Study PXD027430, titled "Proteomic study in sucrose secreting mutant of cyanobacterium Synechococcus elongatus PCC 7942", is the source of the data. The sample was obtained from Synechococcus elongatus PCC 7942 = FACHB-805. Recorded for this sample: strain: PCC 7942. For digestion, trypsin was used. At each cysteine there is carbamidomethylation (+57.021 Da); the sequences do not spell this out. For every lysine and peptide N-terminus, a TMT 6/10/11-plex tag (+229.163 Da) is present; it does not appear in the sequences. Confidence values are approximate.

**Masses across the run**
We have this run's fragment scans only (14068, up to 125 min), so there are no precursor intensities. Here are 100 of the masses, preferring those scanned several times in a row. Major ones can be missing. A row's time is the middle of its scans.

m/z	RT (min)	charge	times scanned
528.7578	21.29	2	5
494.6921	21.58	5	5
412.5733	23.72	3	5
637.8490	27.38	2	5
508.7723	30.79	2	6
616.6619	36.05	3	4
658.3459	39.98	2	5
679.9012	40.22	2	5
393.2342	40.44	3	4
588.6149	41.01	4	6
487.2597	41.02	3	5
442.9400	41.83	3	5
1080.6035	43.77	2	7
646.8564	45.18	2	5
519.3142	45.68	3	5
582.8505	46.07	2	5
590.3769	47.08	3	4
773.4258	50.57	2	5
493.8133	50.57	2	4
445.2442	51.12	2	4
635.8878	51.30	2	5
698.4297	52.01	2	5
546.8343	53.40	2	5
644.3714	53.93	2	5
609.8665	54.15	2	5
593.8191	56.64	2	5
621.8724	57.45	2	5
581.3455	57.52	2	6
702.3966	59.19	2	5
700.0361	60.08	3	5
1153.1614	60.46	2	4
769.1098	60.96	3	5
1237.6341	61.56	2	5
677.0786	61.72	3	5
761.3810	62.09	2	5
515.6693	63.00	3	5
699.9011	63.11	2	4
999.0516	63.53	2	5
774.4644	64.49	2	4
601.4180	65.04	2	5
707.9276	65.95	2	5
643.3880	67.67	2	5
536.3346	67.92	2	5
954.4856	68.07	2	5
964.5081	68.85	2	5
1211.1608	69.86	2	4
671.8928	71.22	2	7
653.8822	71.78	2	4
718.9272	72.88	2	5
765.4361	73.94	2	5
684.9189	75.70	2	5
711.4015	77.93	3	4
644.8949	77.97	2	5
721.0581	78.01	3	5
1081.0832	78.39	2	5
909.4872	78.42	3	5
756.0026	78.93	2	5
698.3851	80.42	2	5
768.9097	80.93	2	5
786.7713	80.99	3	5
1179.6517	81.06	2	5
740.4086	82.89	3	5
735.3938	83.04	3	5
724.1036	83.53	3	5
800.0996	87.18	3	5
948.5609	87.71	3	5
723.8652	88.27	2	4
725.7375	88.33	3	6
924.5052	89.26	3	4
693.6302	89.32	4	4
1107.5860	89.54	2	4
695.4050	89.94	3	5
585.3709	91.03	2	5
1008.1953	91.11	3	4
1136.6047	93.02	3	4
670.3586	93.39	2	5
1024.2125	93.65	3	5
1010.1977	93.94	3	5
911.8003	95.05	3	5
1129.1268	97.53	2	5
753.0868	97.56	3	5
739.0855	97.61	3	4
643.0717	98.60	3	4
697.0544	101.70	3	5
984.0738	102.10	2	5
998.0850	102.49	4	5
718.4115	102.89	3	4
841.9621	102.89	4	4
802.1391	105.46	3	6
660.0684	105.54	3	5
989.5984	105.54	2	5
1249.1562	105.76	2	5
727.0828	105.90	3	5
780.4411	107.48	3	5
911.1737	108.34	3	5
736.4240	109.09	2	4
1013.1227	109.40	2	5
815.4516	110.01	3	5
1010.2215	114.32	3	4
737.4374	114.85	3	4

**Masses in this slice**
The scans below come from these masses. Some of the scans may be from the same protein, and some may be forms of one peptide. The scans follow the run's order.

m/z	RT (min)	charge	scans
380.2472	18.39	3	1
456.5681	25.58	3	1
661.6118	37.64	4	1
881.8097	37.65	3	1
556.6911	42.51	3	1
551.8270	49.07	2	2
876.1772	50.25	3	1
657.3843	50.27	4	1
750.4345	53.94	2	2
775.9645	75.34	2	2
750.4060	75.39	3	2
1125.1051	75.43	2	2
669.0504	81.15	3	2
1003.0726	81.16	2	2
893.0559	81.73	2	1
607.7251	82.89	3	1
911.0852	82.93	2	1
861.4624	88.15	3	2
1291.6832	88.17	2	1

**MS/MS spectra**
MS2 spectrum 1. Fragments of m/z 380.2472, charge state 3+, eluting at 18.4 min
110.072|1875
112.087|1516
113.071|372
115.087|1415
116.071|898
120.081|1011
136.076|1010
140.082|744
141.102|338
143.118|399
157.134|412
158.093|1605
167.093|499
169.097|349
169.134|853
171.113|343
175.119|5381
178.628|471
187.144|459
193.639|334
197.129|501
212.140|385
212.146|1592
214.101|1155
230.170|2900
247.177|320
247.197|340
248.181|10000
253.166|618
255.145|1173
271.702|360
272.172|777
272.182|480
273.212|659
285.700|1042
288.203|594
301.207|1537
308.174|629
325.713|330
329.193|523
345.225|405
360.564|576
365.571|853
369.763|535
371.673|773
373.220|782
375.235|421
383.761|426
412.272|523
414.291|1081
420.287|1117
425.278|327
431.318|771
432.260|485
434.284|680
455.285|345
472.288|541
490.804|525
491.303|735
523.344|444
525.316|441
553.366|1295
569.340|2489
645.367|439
Peptide: ALRPVTPR - 99%
Source protein: DUF389 domain-containing protein (Synpcc7942_1275, Q31NR4)
Explained peaks: y1 175.119; tag ion 230.170; y5 569.340; y1-NH3 158.093; b1 301.207; imm(R-NH3) 112.087; b3-NH3 553.366; y2-NH3 255.145; b2 414.291; b3^2 285.700; y3 373.220; y2 272.172; b6^2 434.284; a1 273.212; y4 472.288; b5^2 383.761; b4-NH3^2 325.713; b6-H2O^2 425.278

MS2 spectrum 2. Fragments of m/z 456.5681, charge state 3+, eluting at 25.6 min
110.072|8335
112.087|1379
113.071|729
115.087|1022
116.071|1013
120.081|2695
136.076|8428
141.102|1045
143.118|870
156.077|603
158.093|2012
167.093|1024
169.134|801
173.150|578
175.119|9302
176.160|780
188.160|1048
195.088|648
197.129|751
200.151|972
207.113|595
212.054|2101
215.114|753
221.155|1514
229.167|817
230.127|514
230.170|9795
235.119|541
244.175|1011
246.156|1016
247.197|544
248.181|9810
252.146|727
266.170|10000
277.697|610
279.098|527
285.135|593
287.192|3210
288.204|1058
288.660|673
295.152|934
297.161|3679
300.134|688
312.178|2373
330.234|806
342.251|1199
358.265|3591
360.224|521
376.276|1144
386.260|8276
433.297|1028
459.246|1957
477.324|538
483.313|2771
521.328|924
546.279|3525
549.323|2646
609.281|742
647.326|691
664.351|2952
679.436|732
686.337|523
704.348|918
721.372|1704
Peptide: GVYDGTSFHR - 99%
Source protein: Peptidyl-prolyl cis-trans isomerase (Synpcc7942_0653, Q31QI4)
Explained peaks: tag ion 230.170; y1 175.119; imm(Y) 136.076; imm(H) 110.072; b2 386.260; a2 358.265; y4 546.279; b1 287.192; b4 664.351; imm(F) 120.081; b3 549.323; y2 312.178; y1-NH3 158.093; y3 459.246; b5 721.372; imm(R-NH3) 112.087; y2-NH3 295.152; a3 521.328; y6 704.348; y5 647.326; internal-FH 285.135; internal-YD 279.098; y6-H2O 686.337; y3^2 230.127

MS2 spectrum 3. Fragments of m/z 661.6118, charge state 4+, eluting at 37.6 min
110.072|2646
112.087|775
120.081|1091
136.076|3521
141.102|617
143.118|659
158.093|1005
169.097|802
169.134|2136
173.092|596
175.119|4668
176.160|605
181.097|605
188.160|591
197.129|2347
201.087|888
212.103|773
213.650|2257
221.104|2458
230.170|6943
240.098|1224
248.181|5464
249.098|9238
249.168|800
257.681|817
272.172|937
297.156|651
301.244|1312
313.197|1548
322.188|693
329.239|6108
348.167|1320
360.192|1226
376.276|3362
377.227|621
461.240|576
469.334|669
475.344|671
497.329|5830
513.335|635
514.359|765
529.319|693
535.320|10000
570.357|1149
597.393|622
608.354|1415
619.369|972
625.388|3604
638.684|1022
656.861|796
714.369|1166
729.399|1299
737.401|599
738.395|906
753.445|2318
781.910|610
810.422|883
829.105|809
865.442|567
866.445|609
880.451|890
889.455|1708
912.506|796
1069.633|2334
Peptide: VPAQQLGTGSYQDPNTKQPR - 99%
Source protein: Peptidyl-prolyl cis-trans isomerase (Synpcc7942_0653, Q31QI4)
Explained peaks: y7^2 535.320; tag ion 230.170; b1 329.239; b3 497.329; y1 175.119; b4 625.388; imm(Y) 136.076; y7 1069.633; b5 753.445; y14^2 889.455; b4-NH3 608.354; a1 301.244; y1-NH3 158.093; y2 272.172; y10^2 738.395; y14-H2O^2 880.451; y12^2 810.422; internal-PA 169.097; y9^2 656.861; imm(R-NH3) 112.087; internal-PN 212.103; a3 469.334; internal-PAQ 297.156; a4 597.393; internal-PA-CO 141.102; y11^2 781.910

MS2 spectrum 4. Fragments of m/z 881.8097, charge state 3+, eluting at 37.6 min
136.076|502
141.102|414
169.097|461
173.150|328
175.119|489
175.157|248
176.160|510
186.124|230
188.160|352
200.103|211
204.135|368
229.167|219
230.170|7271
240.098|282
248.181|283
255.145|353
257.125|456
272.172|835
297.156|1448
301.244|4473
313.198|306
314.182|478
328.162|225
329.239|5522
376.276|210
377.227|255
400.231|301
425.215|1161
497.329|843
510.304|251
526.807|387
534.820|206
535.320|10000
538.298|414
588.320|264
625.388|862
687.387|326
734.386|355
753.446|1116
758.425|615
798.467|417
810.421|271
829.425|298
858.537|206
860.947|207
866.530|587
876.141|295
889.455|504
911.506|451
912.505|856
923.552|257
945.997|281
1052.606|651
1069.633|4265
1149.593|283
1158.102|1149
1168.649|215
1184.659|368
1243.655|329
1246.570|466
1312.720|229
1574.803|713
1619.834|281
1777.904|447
The same neutral mass as scan 3, at another charge and at about the same time. The peaks in common include that scan's b4, b5, y1, y2, y7, y7^2, y12^2 and y14^2.
Peptide: VPAQQLGTGSYQDPNTKQPR - 99%
Source protein: Peptidyl-prolyl cis-trans isomerase (Synpcc7942_0653, Q31QI4)
Explained peaks: y7^2 535.320; tag ion 230.170; b1 329.239; a1 301.244; y7 1069.633; internal-PAQ 297.156; internal-PAQQ 425.215; y19^2 1158.102; b5 753.446; b4 625.388; b3 497.329; y2 272.172; b13 1574.803; y7-NH3 1052.606; b6 866.530; y14^2 889.455; imm(Y) 136.076; y1 175.119; internal-PA 169.097; internal-QQ 257.125; y14 1777.904; internal-PNTKQ 798.467; internal-PAQQL 538.298; internal-PA-CO 141.102; y7-NH3^2 526.807; y8 1184.659; y2-NH3 255.145; y3 400.231; prec-NH3^3 876.141; y19-NH3^2 1149.593; y12 1619.834; y15^2 945.997; y12^2 810.421; b7 923.552; y9 1312.720; internal-AQQ 328.162; b10 1168.649; internal-AQ 200.103; y13^2 860.947; y5 858.537

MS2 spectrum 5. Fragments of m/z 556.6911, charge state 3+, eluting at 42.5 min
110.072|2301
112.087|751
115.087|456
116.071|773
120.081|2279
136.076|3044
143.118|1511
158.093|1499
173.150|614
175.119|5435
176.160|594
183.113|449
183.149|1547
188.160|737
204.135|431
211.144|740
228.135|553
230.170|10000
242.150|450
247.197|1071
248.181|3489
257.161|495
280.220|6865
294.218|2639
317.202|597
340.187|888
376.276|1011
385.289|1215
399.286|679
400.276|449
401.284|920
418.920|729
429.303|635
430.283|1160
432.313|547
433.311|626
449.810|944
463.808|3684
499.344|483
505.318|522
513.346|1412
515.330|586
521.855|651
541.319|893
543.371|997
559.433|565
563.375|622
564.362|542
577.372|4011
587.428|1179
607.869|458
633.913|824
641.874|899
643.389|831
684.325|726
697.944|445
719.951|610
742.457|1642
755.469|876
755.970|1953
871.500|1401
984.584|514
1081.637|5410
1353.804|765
Peptide: KPIEVQLQVR - 99%
Source protein: DUF389 domain-containing protein (Synpcc7942_1275, Q31NR4)
Explained peaks: tag ion 230.170; y1 175.119; y9 1081.637; b6^2 577.372; b4^2 463.808; b1^2 294.218; y6 742.457; y1-NH3 158.093; b5^2 513.346; y7 871.500; b1 587.428; y9^2 541.319; internal-PIE 340.187; y5 643.389; b7^2 633.913; imm(R-NH3) 112.087; b3^2 399.286; y4 515.330; a1 559.433; y8 984.584; y2-NH3 257.161; b8^2 697.944

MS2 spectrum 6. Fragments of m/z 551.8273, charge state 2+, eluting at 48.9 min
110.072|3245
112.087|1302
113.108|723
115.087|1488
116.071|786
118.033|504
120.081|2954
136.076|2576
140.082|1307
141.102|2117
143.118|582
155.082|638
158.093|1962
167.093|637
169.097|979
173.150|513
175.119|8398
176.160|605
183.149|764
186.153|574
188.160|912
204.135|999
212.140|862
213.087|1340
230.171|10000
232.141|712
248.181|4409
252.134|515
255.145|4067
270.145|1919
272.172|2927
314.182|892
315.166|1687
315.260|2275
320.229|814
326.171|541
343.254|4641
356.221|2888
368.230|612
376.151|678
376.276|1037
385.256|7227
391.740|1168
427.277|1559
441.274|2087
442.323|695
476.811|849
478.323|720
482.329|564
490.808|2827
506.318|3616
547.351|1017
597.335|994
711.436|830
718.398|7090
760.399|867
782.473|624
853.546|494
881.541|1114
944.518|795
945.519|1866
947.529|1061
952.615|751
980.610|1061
Peptide: LYPDIPR - 99%
Source protein: Peptidyl-prolyl cis-trans isomerase (Synpcc7942_0653, Q31QI4)
Explained peaks: tag ion 230.171; y1 175.119; y3 385.256; b4 718.398; b1 343.254; y2-NH3 255.145; b2 506.318; y2 272.172; imm(Y) 136.076; a1 315.260; y1-NH3 158.093; internal-PD 213.087; imm(R-NH3) 112.087; y5 597.335; y6 760.399; a2 478.323; internal-YPD 376.151; y3-NH3 368.230; internal-PDI 326.171

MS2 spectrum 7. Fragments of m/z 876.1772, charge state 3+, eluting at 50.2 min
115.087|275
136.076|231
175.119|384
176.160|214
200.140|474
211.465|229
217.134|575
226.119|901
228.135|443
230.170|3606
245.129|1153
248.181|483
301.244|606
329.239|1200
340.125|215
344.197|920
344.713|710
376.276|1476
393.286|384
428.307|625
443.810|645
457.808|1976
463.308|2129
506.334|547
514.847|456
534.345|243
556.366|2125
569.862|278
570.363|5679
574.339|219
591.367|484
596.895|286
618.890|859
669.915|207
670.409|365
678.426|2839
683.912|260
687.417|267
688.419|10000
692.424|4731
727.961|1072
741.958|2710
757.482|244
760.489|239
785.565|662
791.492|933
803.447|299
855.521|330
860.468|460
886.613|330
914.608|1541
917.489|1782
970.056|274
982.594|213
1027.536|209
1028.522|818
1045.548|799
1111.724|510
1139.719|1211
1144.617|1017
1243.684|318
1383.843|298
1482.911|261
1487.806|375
Peptide: VVKEPQPFVVQGGDPQSK - 99%
Source protein: Peptidyl-prolyl cis-trans isomerase (Synpcc7942_0653, Q31QI4)
Explained peaks: y4 688.419; b6^2 570.363; b8^2 692.424; tag ion 230.170; b9^2 741.958; y2 463.308; b4^2 457.808; y7 917.489; b4 914.608; y1 376.276; b6 1139.719; b1 329.239; internal-PF 245.129; y9 1144.617; b10^2 791.492; internal-PFV 344.197; internal-PQ 226.119; b7^2 618.890; y8-NH3 1028.522; y8 1045.548; y4^2 344.713; b3 785.565; b2 428.307; a1 301.244; internal-PF-CO 217.134; b5^2 506.334; a6 1111.724; y3 591.367; internal-VQ-CO 200.140; y6 860.468; internal-VQ 228.135; b3^2 393.286; y12 1487.806; y4-H2O 670.409; b11^2 855.521; a4 886.613; y10 1243.684; y5 803.447; b8 1383.843; b14^2 970.056; b9 1482.911; b8-NH3^2 683.912; y3-NH3 574.339; y8-H2O 1027.536

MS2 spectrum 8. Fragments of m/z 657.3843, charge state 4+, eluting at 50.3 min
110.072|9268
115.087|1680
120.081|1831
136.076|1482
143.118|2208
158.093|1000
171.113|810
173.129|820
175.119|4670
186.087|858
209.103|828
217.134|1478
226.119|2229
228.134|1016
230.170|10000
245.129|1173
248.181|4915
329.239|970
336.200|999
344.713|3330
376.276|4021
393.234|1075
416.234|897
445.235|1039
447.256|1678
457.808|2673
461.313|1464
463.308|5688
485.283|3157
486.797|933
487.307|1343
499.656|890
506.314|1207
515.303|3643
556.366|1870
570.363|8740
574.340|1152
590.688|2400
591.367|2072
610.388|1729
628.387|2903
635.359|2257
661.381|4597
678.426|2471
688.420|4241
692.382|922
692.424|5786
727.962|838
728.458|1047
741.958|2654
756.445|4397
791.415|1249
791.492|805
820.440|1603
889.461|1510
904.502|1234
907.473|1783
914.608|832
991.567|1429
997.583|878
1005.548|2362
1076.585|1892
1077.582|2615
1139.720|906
The same neutral mass as scan 7, at another charge and at about the same time. The peaks in common include that scan's b8^2, b9^2, b10^2, y1, y2, y3, y4 and y4^2.
Peptide: VVKEPQPFVVQGGDPQSK - 99%
Source protein: Peptidyl-prolyl cis-trans isomerase (Synpcc7942_0653, Q31QI4)
Explained peaks: tag ion 230.170; b6^2 570.363; b8^2 692.424; y2 463.308; y4 688.420; y1 376.276; y4^2 344.713; b4^2 457.808; b9^2 741.958; y3 591.367; imm(F) 120.081; y3-NH3 574.340; y4-NH3^2 336.200; b1 329.239; b6 1139.720; b4 914.608; b10^2 791.492
Likely interfering peptide: EGVIQHATINNLAFGR/3 at m/z 657.03, with y1 175.119; b2 416.234; b3 515.303; b4 628.387; b5 756.445; y7 791.415; y8 904.502; y9 1005.548; y10 1076.585

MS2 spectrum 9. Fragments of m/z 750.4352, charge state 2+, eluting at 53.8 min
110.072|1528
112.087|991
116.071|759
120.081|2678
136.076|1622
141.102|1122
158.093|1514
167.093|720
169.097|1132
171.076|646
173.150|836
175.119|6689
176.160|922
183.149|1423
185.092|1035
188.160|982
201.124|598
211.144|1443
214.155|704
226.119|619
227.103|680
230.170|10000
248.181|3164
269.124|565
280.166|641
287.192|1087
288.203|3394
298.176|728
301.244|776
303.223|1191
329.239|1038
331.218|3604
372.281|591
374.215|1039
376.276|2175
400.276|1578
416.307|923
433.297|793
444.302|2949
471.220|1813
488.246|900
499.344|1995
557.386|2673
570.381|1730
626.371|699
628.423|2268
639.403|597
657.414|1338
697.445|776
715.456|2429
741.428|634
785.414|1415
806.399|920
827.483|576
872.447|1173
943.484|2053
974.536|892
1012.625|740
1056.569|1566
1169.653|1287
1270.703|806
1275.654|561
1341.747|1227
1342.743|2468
Peptide: TLLASPLSPSER - 99%
Source protein: DUF389 domain-containing protein (Synpcc7942_1275, Q31NR4)
Explained peaks: tag ion 230.170; y1 175.119; b1 331.218; b2 444.302; b3 557.386; b5 715.456; b4 628.423; y9 943.484; y4-NH3 471.220; y10 1056.569; y1-NH3 158.093; y7 785.414; y11 1169.653; a1 303.223; y8 872.447; imm(R-NH3) 112.087; a2 416.307; y4 488.246; b5-H2O 697.445; b8 1012.625; internal-SPL 298.176; internal-SPL-H2O 280.166; prec-H2O^2 741.428
Likely interfering peptide: GLVASTSEPATSINTSTDLR/3 at m/z 750.40, with y2 288.203; b2 400.276; b3 499.344; b4 570.381; b5 657.414; y7 806.399; b8 974.536; y12 1275.654

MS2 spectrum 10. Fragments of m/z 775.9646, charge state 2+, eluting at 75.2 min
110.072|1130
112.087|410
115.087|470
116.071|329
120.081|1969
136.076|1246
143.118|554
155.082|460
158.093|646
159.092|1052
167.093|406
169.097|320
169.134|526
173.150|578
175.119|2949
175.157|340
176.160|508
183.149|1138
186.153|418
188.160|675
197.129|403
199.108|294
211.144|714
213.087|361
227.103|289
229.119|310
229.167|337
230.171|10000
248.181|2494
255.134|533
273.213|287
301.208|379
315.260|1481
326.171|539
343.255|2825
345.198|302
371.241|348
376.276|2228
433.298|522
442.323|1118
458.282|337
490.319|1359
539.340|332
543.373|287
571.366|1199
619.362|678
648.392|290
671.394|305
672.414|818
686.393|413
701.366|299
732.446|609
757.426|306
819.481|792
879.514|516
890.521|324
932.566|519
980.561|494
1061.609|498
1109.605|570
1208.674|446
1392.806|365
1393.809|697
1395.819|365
Peptide: LVETFLENK - 99%
Source protein: DUF389 domain-containing protein (Synpcc7942_1275, Q31NR4)
Explained peaks: tag ion 230.171; b1 343.255; y1 376.276; imm(F) 120.081; a1 315.260; y2 490.319; b3 571.366; b2 442.323; b4 672.414; b5 819.481; y3 619.362; y4 732.446; y7 1109.605; b6 932.566; y5 879.514; b7 1061.609; y6 980.561; y8 1208.674; a3 543.373

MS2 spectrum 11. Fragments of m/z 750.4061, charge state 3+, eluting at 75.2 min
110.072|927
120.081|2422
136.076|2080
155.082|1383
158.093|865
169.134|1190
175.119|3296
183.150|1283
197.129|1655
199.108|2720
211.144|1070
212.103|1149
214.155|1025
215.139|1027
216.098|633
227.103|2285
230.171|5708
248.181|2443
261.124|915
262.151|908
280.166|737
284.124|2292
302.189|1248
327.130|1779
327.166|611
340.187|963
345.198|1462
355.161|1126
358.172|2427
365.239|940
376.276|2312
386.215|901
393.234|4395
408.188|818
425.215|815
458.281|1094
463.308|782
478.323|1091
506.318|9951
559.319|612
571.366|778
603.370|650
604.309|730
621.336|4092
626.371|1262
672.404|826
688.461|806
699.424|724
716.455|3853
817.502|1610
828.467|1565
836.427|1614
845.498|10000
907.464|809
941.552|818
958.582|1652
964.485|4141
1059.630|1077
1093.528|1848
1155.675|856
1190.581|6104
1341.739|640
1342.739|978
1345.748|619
Peptide: YLPLEITPEGASQPVYSR - 99%
Source protein: Peptidyl-prolyl cis-trans isomerase (Synpcc7942_0653, Q31QI4)
Explained peaks: b5 845.498; b2 506.318; y11 1190.581; tag ion 230.171; b1 393.234; y9 964.485; y5 621.336; b4 716.455; y1 175.119; internal-TP 199.108; internal-PEG 284.124; internal-PE 227.103; imm(Y) 136.076; y10 1093.528; internal-PV 197.129; b6 958.582; y7 836.427; a5 817.502; internal-LP-CO 183.150; internal-PV-CO 169.134; internal-PEGA 355.161; a2 478.323; b7 1059.630; internal-LP 211.144; internal-IT 215.139; b10 1342.739; internal-PLE 340.187; a1 365.239; y2 262.151; y1-NH3 158.093; y3-NH3 408.188; y3 425.215; y8 907.464; a4 688.461; y5-NH3 604.309; b3 603.370; internal-SQ 216.098

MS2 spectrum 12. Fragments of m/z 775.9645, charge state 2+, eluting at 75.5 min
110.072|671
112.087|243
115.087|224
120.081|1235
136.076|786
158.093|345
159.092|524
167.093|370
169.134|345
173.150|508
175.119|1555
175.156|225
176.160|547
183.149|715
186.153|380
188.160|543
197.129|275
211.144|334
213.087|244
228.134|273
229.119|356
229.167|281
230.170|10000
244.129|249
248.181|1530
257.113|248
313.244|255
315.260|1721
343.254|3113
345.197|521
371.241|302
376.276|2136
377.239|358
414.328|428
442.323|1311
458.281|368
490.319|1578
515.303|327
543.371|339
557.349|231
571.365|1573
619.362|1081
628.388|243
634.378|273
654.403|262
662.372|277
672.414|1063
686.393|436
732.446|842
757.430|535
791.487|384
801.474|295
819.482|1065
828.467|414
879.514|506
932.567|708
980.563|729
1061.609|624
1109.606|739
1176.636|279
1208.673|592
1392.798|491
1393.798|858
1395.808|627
Same precursor as scan 10 and at about the same time. Recurring here: that scan's y1, y2, y3, y4, y5, y6, y7 and y8.
Peptide: LVETFLENK - 99%
Source protein: DUF389 domain-containing protein (Synpcc7942_1275, Q31NR4)
Explained peaks: tag ion 230.170; b1 343.254; y1 376.276; a1 315.260; y2 490.319; b3 571.365; b2 442.323; imm(F) 120.081; y3 619.362; b5 819.482; b4 672.414; y4 732.446; y7 1109.606; y6 980.563; b6 932.567; b7 1061.609; y8 1208.673; y5 879.514; a2 414.328; a5 791.487; internal-VE 229.119; a3 543.371; b5-H2O 801.474; b4-H2O 654.403

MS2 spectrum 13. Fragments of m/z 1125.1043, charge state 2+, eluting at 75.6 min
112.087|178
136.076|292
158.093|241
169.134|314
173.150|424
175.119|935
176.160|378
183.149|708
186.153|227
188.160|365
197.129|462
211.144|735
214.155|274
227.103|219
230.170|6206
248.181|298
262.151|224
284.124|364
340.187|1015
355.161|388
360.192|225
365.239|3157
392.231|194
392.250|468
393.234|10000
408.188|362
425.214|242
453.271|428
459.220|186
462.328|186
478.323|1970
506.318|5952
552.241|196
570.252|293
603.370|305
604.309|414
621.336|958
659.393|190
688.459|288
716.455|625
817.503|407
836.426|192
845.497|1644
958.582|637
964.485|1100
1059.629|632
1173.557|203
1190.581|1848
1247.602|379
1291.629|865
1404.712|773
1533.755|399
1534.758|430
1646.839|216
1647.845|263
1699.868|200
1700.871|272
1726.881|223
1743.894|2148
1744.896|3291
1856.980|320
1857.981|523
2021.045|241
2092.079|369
The same neutral mass as scan 11, in a different charge state and at about the same time. Recurring here: that scan's b7, y1, y2, y3, y5, y7, y9 and y11.
Peptide: YLPLEITPEGASQPVYSR - 99%
Source protein: Peptidyl-prolyl cis-trans isomerase (Synpcc7942_0653, Q31QI4)
Explained peaks: b1 393.234; tag ion 230.170; b2 506.318; y16 isotope 1744.896; a1 365.239; y16 1743.894; a2 478.323; y11 1190.581; b5 845.497; y9 964.485; internal-PLE 340.187; y5 621.336; y1 175.119; y12 1291.629; y13 1404.712; internal-LP 211.144; internal-LP-CO 183.149; b6 958.582; b7 1059.629; b4 716.455; y17 isotope 1857.981; internal-PV 197.129; y14 isotope 1534.758; internal-LPLE 453.271; y5-NH3 604.309; a5 817.503; y14 1533.755; internal-PEGA 355.161; internal-PEG 284.124; y3-NH3 408.188; y17 1856.980; internal-PV-CO 169.134; b3 603.370; internal-PEGASQ 570.252; imm(Y) 136.076; a4 688.459; y15 isotope 1647.845; y3 425.214; y1-NH3 158.093; internal-PVY 360.192; y2 262.151; y16-NH3 1726.881; internal-PE 227.103; y15 1646.839; y11-NH3 1173.557; y7 836.426; imm(R-NH3) 112.087

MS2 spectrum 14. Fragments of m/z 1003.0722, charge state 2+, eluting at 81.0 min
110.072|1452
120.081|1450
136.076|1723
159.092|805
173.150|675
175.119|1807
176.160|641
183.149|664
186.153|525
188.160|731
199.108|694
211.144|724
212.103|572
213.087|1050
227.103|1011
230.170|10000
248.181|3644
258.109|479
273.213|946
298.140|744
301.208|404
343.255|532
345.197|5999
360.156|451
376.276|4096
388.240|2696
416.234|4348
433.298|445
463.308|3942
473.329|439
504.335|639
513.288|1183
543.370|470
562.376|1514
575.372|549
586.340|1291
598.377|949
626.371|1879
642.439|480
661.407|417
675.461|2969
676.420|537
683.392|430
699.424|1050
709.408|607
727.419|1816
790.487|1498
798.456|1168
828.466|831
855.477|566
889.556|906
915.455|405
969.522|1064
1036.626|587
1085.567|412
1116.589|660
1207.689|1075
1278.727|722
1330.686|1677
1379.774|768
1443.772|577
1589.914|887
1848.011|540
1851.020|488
Peptide: DAPLTAGNFVDLVSK - 99%
Source protein: Peptidyl-prolyl cis-trans isomerase (Synpcc7942_0653, Q31QI4)
Explained peaks: tag ion 230.170; b1 345.197; b2 416.234; y1 376.276; y2 463.308; y4 675.461; a2 388.240; b4 626.371; b5 727.419; b11 1330.686; y3 562.376; y5 790.487; imm(F) 120.081; b3 513.288; b6 798.456; y9 1207.689; b8 969.522; a5 699.424; a4 598.377; y6 889.556; y13 1589.914; y11 1379.774; internal-PL 211.144; y10 1278.727; internal-PL-CO 183.149; b9 1116.589; b5-H2O 709.408; y7 1036.626; b12 1443.772; b7 855.477

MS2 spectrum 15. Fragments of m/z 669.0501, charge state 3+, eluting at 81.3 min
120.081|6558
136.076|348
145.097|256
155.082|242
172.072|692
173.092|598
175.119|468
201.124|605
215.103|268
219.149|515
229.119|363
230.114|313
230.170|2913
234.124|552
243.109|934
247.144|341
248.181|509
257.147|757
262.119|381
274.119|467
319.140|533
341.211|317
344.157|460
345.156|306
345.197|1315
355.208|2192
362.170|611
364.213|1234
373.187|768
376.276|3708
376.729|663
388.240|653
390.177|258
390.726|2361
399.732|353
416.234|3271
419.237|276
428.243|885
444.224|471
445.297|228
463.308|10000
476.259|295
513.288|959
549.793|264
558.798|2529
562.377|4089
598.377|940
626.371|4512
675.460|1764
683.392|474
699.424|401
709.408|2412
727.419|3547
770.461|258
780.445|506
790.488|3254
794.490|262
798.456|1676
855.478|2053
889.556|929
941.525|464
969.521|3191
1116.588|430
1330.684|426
Same neutral mass as scan 14, at another charge and at about the same time. Recurring here: scan 14's b9, b11, y1, y2, y3, y4, y5 and y6.
Peptide: DAPLTAGNFVDLVSK - 99%
Source protein: Peptidyl-prolyl cis-trans isomerase (Synpcc7942_0653, Q31QI4)
Explained peaks: y2 463.308; imm(F) 120.081; b4 626.371; y3 562.377; y1 376.276; b5 727.419; b2 416.234; y5 790.488; b8 969.521; tag ion 230.170; b5-H2O 709.408; b7 855.478; y4 675.460; b6 798.456; b1 345.197; b3 513.288; a4 598.377; internal-AGN 243.109; y6 889.556; internal-GN 172.072; a2 388.240; internal-FVD 362.170; internal-DL-CO 201.124; internal-TA 173.092; internal-NF-CO 234.124; internal-GNF 319.140; internal-FV-CO 219.149; b6-H2O 780.445; a8 941.525; internal-TAGN 344.157; b9 1116.588; b11 1330.684; a5 699.424; internal-NF 262.119; internal-DL 229.119; internal-FV 247.144; internal-TAG 230.114; internal-VD 215.103; a6 770.461; internal-AGNF 390.177; internal-TA-CO 145.097; internal-TA-H2O 155.082; y2-H2O 445.297

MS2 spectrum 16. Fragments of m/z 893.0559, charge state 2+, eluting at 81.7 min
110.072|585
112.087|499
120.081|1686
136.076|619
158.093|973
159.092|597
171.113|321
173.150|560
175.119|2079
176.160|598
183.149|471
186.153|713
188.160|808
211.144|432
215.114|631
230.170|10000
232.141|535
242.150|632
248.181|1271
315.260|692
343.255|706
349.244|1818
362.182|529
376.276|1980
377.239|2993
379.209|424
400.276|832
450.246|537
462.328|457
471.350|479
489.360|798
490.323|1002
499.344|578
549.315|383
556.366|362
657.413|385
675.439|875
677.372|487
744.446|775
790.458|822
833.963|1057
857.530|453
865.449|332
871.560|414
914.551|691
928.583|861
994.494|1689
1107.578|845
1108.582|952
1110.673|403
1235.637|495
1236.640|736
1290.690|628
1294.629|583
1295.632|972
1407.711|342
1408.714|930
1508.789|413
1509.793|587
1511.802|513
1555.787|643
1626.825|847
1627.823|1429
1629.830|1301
Peptide: LGVGTSIGPVWLK - 99%
Source protein: Uncharacterized protein (Synpcc7942_0130, Q31S07)
Explained peaks: tag ion 230.170; y1 376.276; y3 675.439; y6 928.583; b2 400.276; y2 489.360; b6 744.446; b1 343.255; a1 315.260; b8 914.551; imm(W) 159.092; b3 499.344; a3 471.350; b7 857.530; y5 871.560; b10 1110.673; b5 657.413; b4 556.366

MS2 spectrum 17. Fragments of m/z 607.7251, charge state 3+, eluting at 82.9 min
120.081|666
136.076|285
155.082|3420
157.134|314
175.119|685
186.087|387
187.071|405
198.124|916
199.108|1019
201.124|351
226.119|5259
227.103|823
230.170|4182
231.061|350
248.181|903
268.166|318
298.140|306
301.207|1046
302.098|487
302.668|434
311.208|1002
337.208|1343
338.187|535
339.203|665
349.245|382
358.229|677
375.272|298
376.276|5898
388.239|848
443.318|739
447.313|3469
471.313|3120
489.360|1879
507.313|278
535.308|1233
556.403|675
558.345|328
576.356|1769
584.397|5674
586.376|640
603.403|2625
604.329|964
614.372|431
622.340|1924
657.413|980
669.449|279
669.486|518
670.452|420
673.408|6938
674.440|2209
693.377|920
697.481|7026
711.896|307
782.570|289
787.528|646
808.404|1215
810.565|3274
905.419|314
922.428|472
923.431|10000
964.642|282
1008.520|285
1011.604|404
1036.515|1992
Peptide: AGLILLPGALPEAK - 99%
Source protein: Uncharacterized protein (Synpcc7942_0130, Q31S07)
Explained peaks: b5 697.481; y4 673.408; y1 376.276; b4 584.397; internal-PGA 226.119; tag ion 230.170; y2 447.313; internal-PG 155.082; b6 810.565; b3 471.313; y3 576.356; y4^2 337.208; b1 301.207; internal-PE-CO 199.108; internal-PE 227.103; a3 443.318; b2 358.229; a4 556.403; internal-LPGA 339.203; a5 669.486; y8 1011.604; y3-H2O 558.345; internal-LPG 268.166; internal-PEA 298.140; a6 782.570; b8 964.642
Likely interfering peptide: ASFSADDLLANLK/3 at m/z 608.35, with b2 388.239; y2 489.360; b3 535.308; y3 603.403; b4 622.340; y4 674.440; b5 693.377; y5 787.528; b6 808.404; b7 923.431; b8 1036.515

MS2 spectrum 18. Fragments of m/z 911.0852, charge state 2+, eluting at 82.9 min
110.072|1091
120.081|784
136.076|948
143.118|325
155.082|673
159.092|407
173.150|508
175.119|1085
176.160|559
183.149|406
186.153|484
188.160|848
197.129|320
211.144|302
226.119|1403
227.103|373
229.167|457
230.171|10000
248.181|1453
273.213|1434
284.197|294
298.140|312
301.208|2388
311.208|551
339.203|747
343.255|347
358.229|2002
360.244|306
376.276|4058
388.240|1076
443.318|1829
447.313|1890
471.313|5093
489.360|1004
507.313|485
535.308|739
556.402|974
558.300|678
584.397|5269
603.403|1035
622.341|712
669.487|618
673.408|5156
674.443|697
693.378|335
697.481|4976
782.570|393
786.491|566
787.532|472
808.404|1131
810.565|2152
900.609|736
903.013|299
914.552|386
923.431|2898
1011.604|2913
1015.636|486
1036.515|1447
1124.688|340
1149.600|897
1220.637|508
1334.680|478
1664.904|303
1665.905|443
The same neutral mass as scan 17, in a different charge state and at about the same time. The peaks in common include scan 17's b3, b4, b5, b6, y1, y2, y4 and y8.
Peptide: AGLILLPGALPEAK - 99%
Source protein: Uncharacterized protein (Synpcc7942_0130, Q31S07)
Explained peaks: tag ion 230.171; b4 584.397; y4 673.408; b3 471.313; b5 697.481; y1 376.276; y8 1011.604; b1 301.208; b6 810.565; b2 358.229; y2 447.313; a3 443.318; a1 273.213; internal-PGA 226.119; a4 556.402; internal-LPGA 339.203; internal-PG 155.082; a5 669.487; y5 786.491; internal-LP-CO 183.149; a6 782.570; y7 914.552; internal-PE 227.103; y9 1124.688; internal-PEA 298.140; internal-LP 211.144; internal-GLI 284.197
Likely interfering peptide: ASFSADDLLANLK/2 at m/z 912.02, with b2 388.240; y2 489.360; b3 535.308; y3 603.403; b4 622.341; y4 674.443; b5 693.378; b6 808.404; y6 900.609; b7 923.431; y7 1015.636; b8 1036.515; b9 1149.600; b10 1220.637; b11 1334.680

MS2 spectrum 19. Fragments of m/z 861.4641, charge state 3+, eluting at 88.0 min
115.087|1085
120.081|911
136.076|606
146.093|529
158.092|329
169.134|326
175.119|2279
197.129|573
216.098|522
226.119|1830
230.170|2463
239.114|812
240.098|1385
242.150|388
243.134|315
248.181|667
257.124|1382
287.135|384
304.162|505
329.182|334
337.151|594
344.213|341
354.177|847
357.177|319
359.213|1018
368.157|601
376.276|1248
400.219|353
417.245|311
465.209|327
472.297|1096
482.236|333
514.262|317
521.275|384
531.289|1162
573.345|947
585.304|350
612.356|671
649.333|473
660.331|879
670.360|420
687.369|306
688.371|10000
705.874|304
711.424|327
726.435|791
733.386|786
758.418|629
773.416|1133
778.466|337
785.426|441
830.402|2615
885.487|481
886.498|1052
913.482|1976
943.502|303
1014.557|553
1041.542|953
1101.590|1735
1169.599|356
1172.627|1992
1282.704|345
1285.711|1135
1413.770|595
Peptide: EITDPQQQQLASQLLENLER - 90%
Source protein: Uncharacterized protein (Synpcc7942_0130, Q31S07)
Explained peaks: b4 688.371; tag ion 230.170; y1 175.119; y10 1172.627; b6 913.482; internal-PQ 226.119; y9 1101.590; internal-QQ 257.124; y4 531.289; y11 1285.711; y6 773.416; b2 472.297; y7 886.498; b1 359.213; b7 1041.542; b3 573.345; y5 660.331; internal-PQQ 354.177; y12 1413.770; y8 1014.557; internal-SQ 216.098; y2 304.162; a6 885.487; b5 785.426; b4-H2O 670.360; internal-QL 242.150; y2-NH3 287.135; b8 1169.599; y3-NH3 400.219; internal-SQL 329.182; internal-PQQQ 482.236; y1-NH3 158.092; internal-LEN 357.177; y4-NH3 514.262; internal-LE 243.134; y3 417.245

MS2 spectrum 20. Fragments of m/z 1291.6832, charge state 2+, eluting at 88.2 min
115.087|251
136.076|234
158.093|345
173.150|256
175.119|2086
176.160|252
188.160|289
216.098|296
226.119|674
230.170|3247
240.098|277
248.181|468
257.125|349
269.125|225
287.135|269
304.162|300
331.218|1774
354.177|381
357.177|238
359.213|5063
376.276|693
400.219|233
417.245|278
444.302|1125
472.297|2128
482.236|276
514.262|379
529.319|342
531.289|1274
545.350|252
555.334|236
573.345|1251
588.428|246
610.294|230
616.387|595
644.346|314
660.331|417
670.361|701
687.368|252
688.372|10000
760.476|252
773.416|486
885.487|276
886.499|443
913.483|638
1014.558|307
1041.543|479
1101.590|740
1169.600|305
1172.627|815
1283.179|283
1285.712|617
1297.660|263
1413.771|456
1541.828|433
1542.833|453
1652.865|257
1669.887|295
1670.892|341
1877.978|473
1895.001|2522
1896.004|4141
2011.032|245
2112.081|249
The same neutral mass as scan 19, at another charge and at about the same time. Recurring here: scan 19's y5, y6, y7, y8, y9, y10, y11 and y12.
Peptide: EITDPQQQQLASQLLENLER - 99%
Source protein: Uncharacterized protein (Synpcc7942_0130, Q31S07)
Explained peaks: b4 688.372; b1 359.213; y16 isotope 1896.004; tag ion 230.170; y16 1895.001; b2 472.297; y1 175.119; a1 331.218; y4 531.289; b3 573.345; a2 444.302; y10 1172.627; y9 1101.590; b4-H2O 670.361; internal-PQ 226.119; b6 913.483; y11 1285.712; y6 773.416; b7 1041.543; y16-NH3 1877.978; y12 1413.771; y13 isotope 1542.833; y7 886.499; y13 1541.828; y5 660.331; internal-PQQ 354.177; y4-NH3 514.262; internal-QQ 257.125; y1-NH3 158.093; y14 isotope 1670.892; y8 1014.558; b8 1169.600; y2 304.162; internal-SQ 216.098; y14 1669.887; prec-NH3^2 1283.179; y3 417.245; internal-PQQQ 482.236; a6 885.487; y2-NH3 287.135; b9 1297.660; y14-NH3 1652.865; a3 545.350; internal-LEN 357.177; b3-H2O 555.334; y3-NH3 400.219; internal-PQQQQ 610.294

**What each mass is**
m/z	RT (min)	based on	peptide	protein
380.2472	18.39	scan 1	ALRPVTPR	DUF389 domain-containing protein (Q31NR4)
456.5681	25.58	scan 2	GVYDGTSFHR	Peptidyl-prolyl cis-trans isomerase (Q31QI4)
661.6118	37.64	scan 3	VPAQQLGTGSYQDPNTKQPR	Peptidyl-prolyl cis-trans isomerase (Q31QI4)
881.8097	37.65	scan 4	VPAQQLGTGSYQDPNTKQPR	Peptidyl-prolyl cis-trans isomerase (Q31QI4)
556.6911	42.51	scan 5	KPIEVQLQVR	DUF389 domain-containing protein (Q31NR4)
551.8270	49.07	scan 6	LYPDIPR	Peptidyl-prolyl cis-trans isomerase (Q31QI4)
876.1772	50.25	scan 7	VVKEPQPFVVQGGDPQSK	Peptidyl-prolyl cis-trans isomerase (Q31QI4)
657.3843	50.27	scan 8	VVKEPQPFVVQGGDPQSK	Peptidyl-prolyl cis-trans isomerase (Q31QI4)
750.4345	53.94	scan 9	TLLASPLSPSER	DUF389 domain-containing protein (Q31NR4)
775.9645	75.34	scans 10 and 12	LVETFLENK	DUF389 domain-containing protein (Q31NR4)
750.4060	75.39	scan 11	YLPLEITPEGASQPVYSR	Peptidyl-prolyl cis-trans isomerase (Q31QI4)
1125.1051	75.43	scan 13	YLPLEITPEGASQPVYSR	Peptidyl-prolyl cis-trans isomerase (Q31QI4)
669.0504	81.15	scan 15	DAPLTAGNFVDLVSK	Peptidyl-prolyl cis-trans isomerase (Q31QI4)
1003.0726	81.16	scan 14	DAPLTAGNFVDLVSK	Peptidyl-prolyl cis-trans isomerase (Q31QI4)
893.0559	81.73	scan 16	LGVGTSIGPVWLK	Uncharacterized protein (Q31S07)
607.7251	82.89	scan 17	AGLILLPGALPEAK	Uncharacterized protein (Q31S07)
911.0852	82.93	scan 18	AGLILLPGALPEAK	Uncharacterized protein (Q31S07)
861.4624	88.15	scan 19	EITDPQQQQLASQLLENLER	Uncharacterized protein (Q31S07)
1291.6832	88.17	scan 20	EITDPQQQQLASQLLENLER	Uncharacterized protein (Q31S07)

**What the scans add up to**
- Scans 1, 5, 9, 10 and 12: 4 peptides of DUF389 domain-containing protein (Synpcc7942_1275, Q31NR4). These scans cover residues 4-15, 277-294 and 298-306 of its 387 residues.
- Scans 2, 3, 4, 6, 7, 8, 11, 13, 14 and 15: 6 peptides of Peptidyl-prolyl cis-trans isomerase (Synpcc7942_0653, Q31QI4). These scans cover residues 44-50, 74-116 and 120-157 of its 243 residues.
- Scans 16, 17, 18, 19 and 20: 3 peptides of Uncharacterized protein (Synpcc7942_0130, Q31S07). These scans cover residues 59-72, 78-97 and 101-113 of its 195 residues.